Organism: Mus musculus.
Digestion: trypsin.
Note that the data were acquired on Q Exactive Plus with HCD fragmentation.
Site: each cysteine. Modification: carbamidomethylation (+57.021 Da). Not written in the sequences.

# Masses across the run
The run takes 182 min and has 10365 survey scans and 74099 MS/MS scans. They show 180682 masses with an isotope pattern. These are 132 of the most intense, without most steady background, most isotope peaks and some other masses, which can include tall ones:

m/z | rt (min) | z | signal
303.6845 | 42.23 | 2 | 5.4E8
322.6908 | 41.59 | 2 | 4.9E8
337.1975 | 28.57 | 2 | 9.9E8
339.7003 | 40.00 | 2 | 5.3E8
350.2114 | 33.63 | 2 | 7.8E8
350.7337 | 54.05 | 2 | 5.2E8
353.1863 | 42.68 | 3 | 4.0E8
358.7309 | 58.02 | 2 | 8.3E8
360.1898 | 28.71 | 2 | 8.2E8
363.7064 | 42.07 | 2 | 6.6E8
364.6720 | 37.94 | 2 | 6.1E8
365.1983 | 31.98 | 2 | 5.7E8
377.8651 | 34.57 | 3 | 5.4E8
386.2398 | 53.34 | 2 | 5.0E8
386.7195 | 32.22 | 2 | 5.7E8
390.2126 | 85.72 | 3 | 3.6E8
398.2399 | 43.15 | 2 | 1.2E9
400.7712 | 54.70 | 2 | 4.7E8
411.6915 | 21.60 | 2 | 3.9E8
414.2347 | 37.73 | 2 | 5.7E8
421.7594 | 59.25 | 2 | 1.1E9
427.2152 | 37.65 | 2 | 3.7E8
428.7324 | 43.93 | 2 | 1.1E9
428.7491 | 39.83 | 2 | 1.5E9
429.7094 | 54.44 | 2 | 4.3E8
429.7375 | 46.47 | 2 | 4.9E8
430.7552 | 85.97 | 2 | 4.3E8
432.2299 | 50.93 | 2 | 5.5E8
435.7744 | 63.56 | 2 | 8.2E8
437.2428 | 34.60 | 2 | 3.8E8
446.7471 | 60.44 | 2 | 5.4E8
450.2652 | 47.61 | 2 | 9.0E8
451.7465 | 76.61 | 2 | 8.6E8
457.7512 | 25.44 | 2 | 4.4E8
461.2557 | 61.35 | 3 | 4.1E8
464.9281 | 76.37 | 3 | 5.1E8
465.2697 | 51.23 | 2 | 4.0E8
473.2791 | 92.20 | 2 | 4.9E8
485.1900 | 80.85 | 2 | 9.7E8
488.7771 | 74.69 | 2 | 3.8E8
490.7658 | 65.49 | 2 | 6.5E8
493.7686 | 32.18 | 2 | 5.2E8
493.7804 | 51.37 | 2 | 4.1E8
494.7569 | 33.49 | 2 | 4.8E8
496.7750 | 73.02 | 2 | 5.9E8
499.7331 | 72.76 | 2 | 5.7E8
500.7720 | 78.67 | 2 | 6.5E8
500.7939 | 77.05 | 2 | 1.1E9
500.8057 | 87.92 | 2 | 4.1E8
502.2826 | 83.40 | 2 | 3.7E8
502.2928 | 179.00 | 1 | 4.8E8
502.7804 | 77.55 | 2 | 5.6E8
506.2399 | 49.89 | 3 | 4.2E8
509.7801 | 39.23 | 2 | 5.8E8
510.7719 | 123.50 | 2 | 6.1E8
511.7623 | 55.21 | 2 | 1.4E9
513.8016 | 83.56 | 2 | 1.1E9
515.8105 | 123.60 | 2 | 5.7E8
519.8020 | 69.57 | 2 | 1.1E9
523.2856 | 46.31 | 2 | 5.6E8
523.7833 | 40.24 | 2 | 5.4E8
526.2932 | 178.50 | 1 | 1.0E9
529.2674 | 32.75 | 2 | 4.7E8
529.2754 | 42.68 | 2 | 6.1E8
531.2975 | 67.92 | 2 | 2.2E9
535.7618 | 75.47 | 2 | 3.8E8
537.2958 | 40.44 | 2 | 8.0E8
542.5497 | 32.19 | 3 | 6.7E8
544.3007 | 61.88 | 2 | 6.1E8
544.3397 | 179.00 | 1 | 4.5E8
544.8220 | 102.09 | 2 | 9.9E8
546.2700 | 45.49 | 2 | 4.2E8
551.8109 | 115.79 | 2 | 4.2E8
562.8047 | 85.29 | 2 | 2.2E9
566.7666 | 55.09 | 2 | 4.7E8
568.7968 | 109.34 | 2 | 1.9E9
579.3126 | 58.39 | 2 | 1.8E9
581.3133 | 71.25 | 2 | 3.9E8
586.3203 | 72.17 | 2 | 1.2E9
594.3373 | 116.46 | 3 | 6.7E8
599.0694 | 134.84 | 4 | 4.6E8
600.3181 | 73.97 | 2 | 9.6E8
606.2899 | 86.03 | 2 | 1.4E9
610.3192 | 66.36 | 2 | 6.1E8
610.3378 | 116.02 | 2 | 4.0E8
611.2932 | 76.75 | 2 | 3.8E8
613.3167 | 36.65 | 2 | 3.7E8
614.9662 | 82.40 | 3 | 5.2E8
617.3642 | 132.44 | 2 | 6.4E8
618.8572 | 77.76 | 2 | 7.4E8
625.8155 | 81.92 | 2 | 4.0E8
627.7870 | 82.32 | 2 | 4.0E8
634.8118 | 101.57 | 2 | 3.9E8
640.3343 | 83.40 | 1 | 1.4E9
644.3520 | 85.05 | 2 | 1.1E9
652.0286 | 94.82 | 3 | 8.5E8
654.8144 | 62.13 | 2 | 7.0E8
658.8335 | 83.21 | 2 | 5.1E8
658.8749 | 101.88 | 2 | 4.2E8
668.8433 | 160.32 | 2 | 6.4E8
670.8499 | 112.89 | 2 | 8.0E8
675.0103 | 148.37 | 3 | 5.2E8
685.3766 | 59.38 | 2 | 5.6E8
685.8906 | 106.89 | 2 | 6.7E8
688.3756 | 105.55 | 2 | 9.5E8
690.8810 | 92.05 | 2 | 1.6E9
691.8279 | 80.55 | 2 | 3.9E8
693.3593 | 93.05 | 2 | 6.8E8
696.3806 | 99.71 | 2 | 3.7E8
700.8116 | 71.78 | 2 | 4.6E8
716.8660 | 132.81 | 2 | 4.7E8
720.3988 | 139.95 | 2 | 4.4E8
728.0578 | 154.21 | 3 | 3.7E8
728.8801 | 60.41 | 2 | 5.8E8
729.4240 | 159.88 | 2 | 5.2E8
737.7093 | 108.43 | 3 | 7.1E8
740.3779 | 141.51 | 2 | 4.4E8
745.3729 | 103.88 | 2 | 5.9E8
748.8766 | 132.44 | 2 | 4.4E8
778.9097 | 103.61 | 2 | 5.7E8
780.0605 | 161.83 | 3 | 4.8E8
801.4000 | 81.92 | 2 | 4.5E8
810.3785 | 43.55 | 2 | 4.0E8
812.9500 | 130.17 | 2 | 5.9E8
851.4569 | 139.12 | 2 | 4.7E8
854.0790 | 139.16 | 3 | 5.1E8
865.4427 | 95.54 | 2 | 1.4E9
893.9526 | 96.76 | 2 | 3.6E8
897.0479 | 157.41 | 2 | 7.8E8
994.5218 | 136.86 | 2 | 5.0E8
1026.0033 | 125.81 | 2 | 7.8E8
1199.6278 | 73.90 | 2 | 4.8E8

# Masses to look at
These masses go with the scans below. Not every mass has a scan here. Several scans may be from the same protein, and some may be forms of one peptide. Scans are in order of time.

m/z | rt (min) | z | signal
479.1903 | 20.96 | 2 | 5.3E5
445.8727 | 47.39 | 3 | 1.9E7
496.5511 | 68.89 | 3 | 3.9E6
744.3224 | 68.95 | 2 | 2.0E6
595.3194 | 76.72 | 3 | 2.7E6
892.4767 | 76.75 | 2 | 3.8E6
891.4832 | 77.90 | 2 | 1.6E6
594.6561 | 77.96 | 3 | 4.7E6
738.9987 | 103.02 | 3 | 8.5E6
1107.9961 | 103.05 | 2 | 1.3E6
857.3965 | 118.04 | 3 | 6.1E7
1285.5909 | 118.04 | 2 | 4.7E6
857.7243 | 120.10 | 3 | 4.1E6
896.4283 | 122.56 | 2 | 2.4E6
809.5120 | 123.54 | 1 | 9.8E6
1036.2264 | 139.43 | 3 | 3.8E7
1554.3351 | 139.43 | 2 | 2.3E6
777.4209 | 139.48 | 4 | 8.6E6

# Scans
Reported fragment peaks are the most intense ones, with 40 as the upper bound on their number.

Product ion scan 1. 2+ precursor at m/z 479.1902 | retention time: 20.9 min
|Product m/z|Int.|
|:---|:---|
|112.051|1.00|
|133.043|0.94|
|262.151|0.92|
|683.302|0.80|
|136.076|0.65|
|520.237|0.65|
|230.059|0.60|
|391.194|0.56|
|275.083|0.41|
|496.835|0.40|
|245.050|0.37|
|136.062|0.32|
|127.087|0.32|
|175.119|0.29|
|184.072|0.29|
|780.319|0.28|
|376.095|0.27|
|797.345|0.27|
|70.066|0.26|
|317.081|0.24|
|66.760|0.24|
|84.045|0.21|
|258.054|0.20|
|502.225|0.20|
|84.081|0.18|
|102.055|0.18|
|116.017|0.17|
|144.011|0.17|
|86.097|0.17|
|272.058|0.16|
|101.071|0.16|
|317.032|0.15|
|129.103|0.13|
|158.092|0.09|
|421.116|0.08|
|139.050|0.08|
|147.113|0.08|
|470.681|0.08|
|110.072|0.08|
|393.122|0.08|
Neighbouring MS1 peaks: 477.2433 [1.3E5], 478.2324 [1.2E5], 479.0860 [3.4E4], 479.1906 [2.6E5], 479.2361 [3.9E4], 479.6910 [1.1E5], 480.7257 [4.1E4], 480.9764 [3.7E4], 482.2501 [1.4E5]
Shortlist:
1. CNYEESR	99%
Identified fragments:
ion	m/z
imm. E-18	84.045
imm. E	102.055
a1	133.043
imm. Y	136.076
y1-17	158.092
y1	175.119
b2-17	258.054
y2	262.151
b2	275.083
y3	391.194
b3-17	421.116
precursor-17^2	470.681
y4-18	502.225
y4	520.237
y5	683.302
y6-17	780.319
y6	797.345

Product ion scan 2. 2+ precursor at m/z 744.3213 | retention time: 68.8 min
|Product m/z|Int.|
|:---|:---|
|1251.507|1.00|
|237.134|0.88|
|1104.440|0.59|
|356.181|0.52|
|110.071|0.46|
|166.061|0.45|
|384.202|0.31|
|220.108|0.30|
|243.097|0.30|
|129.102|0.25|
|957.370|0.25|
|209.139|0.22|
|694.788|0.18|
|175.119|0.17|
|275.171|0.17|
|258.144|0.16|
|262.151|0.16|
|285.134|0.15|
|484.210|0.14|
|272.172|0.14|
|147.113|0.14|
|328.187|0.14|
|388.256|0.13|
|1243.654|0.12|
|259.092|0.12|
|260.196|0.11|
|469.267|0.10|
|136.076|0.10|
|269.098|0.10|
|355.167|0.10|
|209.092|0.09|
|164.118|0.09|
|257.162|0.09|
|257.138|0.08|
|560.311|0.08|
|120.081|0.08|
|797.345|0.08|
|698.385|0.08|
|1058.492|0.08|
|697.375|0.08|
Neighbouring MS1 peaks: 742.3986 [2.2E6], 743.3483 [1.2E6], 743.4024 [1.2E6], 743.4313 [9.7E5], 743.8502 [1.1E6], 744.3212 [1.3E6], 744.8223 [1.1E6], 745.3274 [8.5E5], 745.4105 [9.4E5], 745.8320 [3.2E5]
Relative to scan 1, the neutral mass is about 530.26 Da heavier. Shared peaks include that scan's y1, y2 and y6.
Shortlist:
1. VHFFCNYEESR	99%
Identified fragments:
ion	m/z
imm. H	110.071
imm. F	120.081
imm. Y	136.076
y1	175.119
a2	209.139
b2	237.134
internal-HF-28	257.138
internal-EE	259.092
y2	262.151
internal-HF	285.134
b3	384.202
y10^2	694.788
y6	797.345
y7	957.370
y8	1104.440
y9	1251.507

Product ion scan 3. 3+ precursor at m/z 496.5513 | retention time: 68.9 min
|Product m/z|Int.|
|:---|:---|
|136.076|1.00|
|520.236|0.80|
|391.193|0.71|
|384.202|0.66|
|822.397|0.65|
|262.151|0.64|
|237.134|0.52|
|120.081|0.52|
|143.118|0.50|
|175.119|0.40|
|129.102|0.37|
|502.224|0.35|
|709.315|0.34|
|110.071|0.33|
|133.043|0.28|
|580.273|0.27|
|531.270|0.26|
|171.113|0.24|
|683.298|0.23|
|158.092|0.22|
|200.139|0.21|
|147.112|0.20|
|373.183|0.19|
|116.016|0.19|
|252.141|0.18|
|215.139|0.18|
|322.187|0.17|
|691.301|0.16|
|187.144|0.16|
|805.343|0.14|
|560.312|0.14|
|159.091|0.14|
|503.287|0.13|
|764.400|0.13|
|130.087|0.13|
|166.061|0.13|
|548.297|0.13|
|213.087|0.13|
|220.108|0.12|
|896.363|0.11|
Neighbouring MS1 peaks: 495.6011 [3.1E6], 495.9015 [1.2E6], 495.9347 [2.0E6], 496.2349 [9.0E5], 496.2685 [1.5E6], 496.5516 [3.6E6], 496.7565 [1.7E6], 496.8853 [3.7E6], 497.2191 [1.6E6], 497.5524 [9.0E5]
Same neutral mass as scan 2, in a different charge state and at about the same time. Recurring here: scan 2's b2, b3, y1 and y2.
Shortlist:
1. VHFFCNYEESR	99%
Identified fragments:
ion	m/z
imm. H	110.071
imm. F	120.081
imm. C(cam)	133.043
imm. Y	136.076
y1-17	158.092
y1	175.119
b2	237.134
y2	262.151
y3-18	373.183
b3	384.202
y3	391.193
y4-18	502.224
y4	520.236
b4	531.270
y5	683.298
b5	691.301
b6	805.343

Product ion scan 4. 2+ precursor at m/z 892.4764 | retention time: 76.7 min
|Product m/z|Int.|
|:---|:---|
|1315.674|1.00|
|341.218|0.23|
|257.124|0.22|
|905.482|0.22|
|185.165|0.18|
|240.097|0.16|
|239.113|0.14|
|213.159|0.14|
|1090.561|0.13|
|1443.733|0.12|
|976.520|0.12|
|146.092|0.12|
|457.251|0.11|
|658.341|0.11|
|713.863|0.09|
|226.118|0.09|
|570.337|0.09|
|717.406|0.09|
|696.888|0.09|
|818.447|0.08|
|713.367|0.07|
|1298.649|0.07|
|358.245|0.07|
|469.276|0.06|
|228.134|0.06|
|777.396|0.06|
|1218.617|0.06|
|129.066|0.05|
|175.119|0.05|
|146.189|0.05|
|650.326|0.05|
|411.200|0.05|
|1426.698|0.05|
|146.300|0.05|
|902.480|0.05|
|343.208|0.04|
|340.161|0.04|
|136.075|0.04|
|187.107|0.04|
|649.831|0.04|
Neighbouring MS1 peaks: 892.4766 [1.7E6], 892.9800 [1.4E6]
Shortlist:
1. LVQQPQNASTFINRPA	99%
Identified fragments:
ion	m/z
a2	185.165
y2	187.107
b2	213.159
internal-QP	226.118
internal-VQ	228.134
internal-QQ	257.124
internal-PQN	340.161
b3	341.218
y3	343.208
internal-PQNA	411.200
y4	457.251
b4	469.276
y5	570.337
y12-17^2	649.831
y12^2	658.341
y13-18^2	713.367
y13-17^2	713.863
y6	717.406
y14-18^2	777.396
y7	818.447
y8	905.482
y9	976.520
y10	1090.561
y11	1218.617
y12-17	1298.649
y12	1315.674
y13-17	1426.698
y13	1443.733

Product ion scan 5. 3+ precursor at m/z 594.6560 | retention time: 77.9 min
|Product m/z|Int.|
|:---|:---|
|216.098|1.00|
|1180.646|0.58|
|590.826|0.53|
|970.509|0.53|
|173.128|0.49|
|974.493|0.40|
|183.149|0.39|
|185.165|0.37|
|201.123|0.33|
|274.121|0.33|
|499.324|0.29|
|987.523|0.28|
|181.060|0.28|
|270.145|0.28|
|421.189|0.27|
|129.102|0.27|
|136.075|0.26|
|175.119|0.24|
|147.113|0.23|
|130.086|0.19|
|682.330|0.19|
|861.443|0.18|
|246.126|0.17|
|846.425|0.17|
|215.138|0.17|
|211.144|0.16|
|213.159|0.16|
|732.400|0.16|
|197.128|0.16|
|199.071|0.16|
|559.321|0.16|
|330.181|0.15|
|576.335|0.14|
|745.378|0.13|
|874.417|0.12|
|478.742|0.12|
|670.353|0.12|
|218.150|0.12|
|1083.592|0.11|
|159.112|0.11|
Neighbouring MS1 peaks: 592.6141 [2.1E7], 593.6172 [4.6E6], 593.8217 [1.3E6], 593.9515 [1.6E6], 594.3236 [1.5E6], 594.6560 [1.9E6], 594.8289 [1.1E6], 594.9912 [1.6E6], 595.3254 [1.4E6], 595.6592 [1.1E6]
Shortlist:
1. SQISSVPIGYNHPALAK	90%
Identified fragments:
ion	m/z
y1-18	129.102
y1-17	130.086
imm. Y	136.075
y1	147.113
internal-PI-28	183.149
internal-VP	197.128
b2-17	199.071
y2-17	201.123
internal-PI	211.144
b2	216.098
y2	218.150
y5	499.324
y11^2	590.826
internal-PIGYNH	682.330
y9	970.509
y10	1083.592
y11	1180.646

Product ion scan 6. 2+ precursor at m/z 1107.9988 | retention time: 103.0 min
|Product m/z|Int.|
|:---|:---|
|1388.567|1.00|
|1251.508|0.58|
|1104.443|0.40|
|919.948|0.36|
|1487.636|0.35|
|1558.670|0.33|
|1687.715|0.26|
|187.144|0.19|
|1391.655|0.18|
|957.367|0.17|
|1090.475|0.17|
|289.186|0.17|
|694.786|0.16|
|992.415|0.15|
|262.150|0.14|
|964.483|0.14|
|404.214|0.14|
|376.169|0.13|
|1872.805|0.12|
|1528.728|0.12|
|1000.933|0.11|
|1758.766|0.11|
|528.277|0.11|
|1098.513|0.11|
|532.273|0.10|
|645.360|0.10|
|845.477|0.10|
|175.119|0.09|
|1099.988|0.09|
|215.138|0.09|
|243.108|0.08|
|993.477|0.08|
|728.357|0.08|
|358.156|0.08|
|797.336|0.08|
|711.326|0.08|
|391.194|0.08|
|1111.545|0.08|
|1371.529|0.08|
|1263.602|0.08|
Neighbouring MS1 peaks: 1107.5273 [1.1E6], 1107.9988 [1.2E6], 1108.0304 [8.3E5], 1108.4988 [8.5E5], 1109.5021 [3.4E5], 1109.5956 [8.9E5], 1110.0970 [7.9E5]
Against scan 3, the neutral mass is about 727.35 Da heavier. Shared peaks include that scan's y1, y2 and y3. Shifted by that mass: that scan's b2 to 964.483 (b9 here), b3 to 1111.545 (b10 here).
Shortlist:
1. TIQNAEAVHFFCNYEESR	99%
Identified fragments:
ion	m/z
y1	175.119
a2	187.144
b2	215.138
internal-QN	243.108
y2	262.150
y3	391.194
b5	528.277
y10^2	694.786
b7-17	711.326
b7	728.357
y6	797.336
y7	957.367
b9	964.483
y16-17^2	992.415
y16^2	1000.933
y8	1104.443
b10	1111.545
y9	1251.508
y10-17	1371.529
y10	1388.567
y11	1487.636
y12	1558.670
y13	1687.715
y14	1758.766
y15	1872.805

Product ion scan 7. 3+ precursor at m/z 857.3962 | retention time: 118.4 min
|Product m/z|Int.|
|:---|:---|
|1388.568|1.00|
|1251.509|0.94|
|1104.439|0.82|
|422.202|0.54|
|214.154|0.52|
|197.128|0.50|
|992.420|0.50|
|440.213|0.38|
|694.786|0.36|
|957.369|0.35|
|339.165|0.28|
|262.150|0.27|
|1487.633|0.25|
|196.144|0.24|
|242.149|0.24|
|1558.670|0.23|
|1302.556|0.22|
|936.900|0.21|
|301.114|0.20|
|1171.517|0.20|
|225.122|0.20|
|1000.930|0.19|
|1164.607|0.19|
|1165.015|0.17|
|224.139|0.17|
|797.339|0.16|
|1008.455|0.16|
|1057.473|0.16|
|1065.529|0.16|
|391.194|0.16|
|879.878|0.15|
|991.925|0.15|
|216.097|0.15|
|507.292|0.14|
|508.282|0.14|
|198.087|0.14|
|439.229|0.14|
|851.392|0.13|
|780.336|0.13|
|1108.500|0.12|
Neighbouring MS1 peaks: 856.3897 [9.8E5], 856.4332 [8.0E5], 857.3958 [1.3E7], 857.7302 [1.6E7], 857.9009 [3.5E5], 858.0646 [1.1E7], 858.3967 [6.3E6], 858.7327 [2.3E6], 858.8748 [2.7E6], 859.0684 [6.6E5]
Compared with scan 6, the neutral mass is about 355.18 Da heavier. Shared peaks include scan 6's y7, y8, y9, y10, y10^2, y11, y12 and y16^2.
Shortlist:
1. QLNTIQNAEAVHFFCNYEESR	99%
Identified fragments:
ion	m/z
internal-NT-18	198.087
a2	214.154
internal-NT	216.097
b2-18	224.139
b2-17	225.122
b2	242.149
y2	262.150
b3-17	339.165
y3	391.194
b4-18	439.229
b4-17	440.213
y10^2	694.786
y6	797.339
precursor-18^3	851.392
y14^2	879.878
y15^2	936.900
y7	957.369
y16-18^2	991.925
y16-17^2	992.420
y16^2	1000.930
y17^2	1057.473
b10-18	1065.529
y8	1104.439
b11-18	1164.607
y19^2	1165.015
y9	1251.509
y10	1388.568
y11	1487.633
y12	1558.670

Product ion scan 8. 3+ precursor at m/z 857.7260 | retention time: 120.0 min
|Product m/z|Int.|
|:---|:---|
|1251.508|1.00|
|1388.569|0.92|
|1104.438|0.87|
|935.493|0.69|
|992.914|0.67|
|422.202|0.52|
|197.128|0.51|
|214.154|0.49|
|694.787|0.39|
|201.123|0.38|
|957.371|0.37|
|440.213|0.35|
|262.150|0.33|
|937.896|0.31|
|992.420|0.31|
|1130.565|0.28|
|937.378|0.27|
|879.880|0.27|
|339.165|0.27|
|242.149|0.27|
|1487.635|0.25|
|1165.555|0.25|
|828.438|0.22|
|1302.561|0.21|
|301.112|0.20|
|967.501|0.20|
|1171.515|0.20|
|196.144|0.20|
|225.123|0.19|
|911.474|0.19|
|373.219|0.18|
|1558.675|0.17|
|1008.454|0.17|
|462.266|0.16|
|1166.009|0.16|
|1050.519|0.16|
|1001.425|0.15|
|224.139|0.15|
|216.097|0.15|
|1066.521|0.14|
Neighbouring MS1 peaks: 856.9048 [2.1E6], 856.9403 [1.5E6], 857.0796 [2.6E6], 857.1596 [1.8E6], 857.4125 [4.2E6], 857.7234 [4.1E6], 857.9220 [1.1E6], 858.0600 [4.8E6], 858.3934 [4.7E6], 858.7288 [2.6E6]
Against scan 7, the neutral mass is about 0.99 Da heavier. Recurring here: that scan's y7, y8, y9, y10, y10^2, y11, y12 and y14^2. Shifted by that mass, divided by the ion's charge: that scan's y16^2 to 1001.425.
Shortlist:
1. QLNTIQN[Deamidated]AEAVHFFCNYEESR	90%
2. QLNTIQ[Deamidated]NAEAVHFFCNYEESR	5%
The fragments leave the site open.
Identified fragments under the best match:
ion	m/z
a2	214.154
internal-NT	216.097
b2-18	224.139
b2-17	225.123
b2	242.149
y2	262.150
b3-17	339.165
b4-17	440.213
y10^2	694.787
y14^2	879.880
y7	957.371
y16-18^2	992.420
y16-17^2	992.914
y16^2	1001.425
b10-18	1066.521
y8	1104.438
y9	1251.508
y10	1388.569
y11	1487.635
y12	1558.675

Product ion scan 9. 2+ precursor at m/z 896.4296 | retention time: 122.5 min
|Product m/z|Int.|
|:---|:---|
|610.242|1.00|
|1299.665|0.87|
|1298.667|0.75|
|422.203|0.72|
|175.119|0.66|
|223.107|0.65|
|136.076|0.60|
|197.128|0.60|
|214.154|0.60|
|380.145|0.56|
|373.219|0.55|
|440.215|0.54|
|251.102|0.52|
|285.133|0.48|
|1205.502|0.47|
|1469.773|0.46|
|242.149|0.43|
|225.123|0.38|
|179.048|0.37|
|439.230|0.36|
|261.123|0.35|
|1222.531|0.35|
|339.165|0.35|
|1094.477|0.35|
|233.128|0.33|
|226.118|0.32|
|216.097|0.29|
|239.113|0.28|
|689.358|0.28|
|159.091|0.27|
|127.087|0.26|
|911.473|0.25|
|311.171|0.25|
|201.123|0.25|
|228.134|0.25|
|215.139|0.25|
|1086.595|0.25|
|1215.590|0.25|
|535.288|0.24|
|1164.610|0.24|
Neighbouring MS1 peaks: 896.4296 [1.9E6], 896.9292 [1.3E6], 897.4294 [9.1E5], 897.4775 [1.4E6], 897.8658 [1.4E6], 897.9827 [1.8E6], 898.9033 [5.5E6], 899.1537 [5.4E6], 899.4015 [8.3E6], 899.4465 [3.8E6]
Against scan 7, this peptide measures about 778.32 Da lighter. Shared peaks include that scan's b2. Shifted by that mass: scan 7's y7 to 179.048 (y1 here), y10 to 610.242 (y4 here).
Shortlist:
1. QLNTIQNAEAVHFFC	90%
Identified fragments:
ion	m/z
y1	179.048
a2	214.154
b2-17	225.123
b2	242.149
b3-17	339.165
b4-18	439.230
b4-17	440.215
y4	610.242
y9	1094.477
b11-18	1164.610
y10-17	1205.502
y10	1222.531

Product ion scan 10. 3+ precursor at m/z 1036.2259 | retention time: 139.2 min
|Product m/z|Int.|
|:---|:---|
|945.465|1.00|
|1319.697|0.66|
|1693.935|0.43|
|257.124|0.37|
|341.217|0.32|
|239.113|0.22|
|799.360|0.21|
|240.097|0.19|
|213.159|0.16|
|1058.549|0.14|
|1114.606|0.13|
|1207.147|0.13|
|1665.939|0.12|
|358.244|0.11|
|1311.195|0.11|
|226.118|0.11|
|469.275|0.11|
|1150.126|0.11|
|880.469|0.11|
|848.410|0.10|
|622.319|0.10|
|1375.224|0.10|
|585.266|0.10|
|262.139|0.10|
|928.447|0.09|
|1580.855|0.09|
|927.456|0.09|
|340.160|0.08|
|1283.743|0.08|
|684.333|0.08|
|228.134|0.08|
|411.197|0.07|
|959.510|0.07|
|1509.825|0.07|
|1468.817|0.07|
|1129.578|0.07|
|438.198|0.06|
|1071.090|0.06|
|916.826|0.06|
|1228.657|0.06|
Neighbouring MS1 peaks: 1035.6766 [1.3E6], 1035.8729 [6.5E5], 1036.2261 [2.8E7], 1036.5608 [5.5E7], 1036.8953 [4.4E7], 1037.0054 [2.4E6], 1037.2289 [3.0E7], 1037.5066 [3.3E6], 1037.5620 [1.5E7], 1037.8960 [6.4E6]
Relative to scan 4, the neutral mass is about 1322.72 Da heavier. Shared peaks include scan 4's b2, b3 and b4. Moved by the same mass, divided by the ion's charge: scan 4's y2 to 1509.825 (y14 here), y3 to 1665.939 (y15 here), y12^2 to 1319.697 (y24^2 here).
Shortlist:
1. LVQQPQNASTFINRPALGILPPENFVDK	99%
Identified fragments:
ion	m/z
b2	213.159
internal-QP	226.118
internal-VQ	228.134
internal-QQ	257.124
y2	262.139
internal-PQN	340.160
b3	341.217
internal-PQNA	411.197
internal-PPEN	438.198
b4	469.275
internal-PPENF	585.266
y5	622.319
internal-PPENFV	684.333
y7	848.410
y8-18	927.456
y8-17	928.447
y8	945.465
b18-18^2	959.510
y9	1058.549
y19^2	1071.090
y20^2	1114.606
y21^2	1150.126
y22^2	1207.147
y11	1228.657
y24-17^2	1311.195
y24^2	1319.697
y25-17^2	1375.224
y14	1509.825
y15	1665.939

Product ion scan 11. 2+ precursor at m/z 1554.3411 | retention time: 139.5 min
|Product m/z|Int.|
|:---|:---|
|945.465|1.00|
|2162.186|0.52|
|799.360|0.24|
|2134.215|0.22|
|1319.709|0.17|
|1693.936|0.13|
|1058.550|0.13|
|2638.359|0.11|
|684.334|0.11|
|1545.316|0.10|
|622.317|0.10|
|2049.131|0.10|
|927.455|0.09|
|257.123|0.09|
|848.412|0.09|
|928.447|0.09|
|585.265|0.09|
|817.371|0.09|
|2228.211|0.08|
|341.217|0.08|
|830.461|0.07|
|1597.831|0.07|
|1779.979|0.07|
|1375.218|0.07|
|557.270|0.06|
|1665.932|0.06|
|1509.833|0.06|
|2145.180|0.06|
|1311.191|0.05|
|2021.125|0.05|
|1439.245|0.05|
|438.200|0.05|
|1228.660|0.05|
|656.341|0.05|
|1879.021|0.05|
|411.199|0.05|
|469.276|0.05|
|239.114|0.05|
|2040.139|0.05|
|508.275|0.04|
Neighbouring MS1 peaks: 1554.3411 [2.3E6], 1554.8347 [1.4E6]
Shortlist:
1. LVQQPQNASTFINRPALGILPPENFVDK at M+1	90%
Identified fragments:
ion	m/z
internal-QQ	257.123
b3	341.217
internal-PQNA	411.199
internal-PPEN	438.200
b4	469.276
y4	508.275
internal-PPENF	585.265
y5	622.317
internal-PPENFV	684.334
y7	848.412
y8-18	927.455
y8-17	928.447
y8	945.465
y9	1058.550
y11	1228.660
y24-17^2	1311.191
y24^2	1319.709
y25-17^2	1375.218
y26-17^2	1439.245
y14	1509.833
precursor-17^2	1545.316
b14	1597.831
y15	1665.932
y16	1779.979
b17	1879.021
a19	2021.125
y18	2040.139
b19	2049.131
a20	2134.215
b20-17	2145.180
b20	2162.186
y20	2228.211
y24	2638.359

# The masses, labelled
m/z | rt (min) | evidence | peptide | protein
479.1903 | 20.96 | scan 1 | CNYEESR | Abat
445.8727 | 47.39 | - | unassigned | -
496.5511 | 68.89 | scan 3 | VHFFCNYEESR | Abat
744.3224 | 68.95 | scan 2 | VHFFCNYEESR | Abat
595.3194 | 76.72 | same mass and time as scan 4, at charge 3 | LVQQPQNASTFINRPA | Abat
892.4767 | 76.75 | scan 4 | LVQQPQNASTFINRPA | Abat
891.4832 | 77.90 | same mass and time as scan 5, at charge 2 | SQISSVPIGYNHPALAK | Abat
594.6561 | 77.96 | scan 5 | SQISSVPIGYNHPALAK | Abat
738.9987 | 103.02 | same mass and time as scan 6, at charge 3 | TIQNAEAVHFFCNYEESR | Abat
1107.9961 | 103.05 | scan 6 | TIQNAEAVHFFCNYEESR | Abat
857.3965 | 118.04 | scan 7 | QLNTIQNAEAVHFFCNYEESR | Abat
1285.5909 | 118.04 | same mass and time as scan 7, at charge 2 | QLNTIQNAEAVHFFCNYEESR | Abat
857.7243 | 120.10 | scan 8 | QLNTIQN[Deamidated]AEAVHFFCNYEESR (site uncertain) | Abat
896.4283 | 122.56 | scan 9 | QLNTIQNAEAVHFFC | Abat
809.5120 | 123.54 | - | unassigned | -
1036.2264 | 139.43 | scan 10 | LVQQPQNASTFINRPALGILPPENFVDK | Abat
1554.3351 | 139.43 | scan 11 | LVQQPQNASTFINRPALGILPPENFVDK at M+1 | Abat
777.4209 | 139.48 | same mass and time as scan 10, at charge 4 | LVQQPQNASTFINRPALGILPPENFVDK | Abat

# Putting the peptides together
- Scans 1, 2, 3, 4, 5, 6, 7, 8, 9, 10 and 11: 8 peptides of 4-aminobutyrate aminotransferase, mitochondrial (Abat, P61922). These scans cover residues 61-81 and 98-142 of its 500 residues.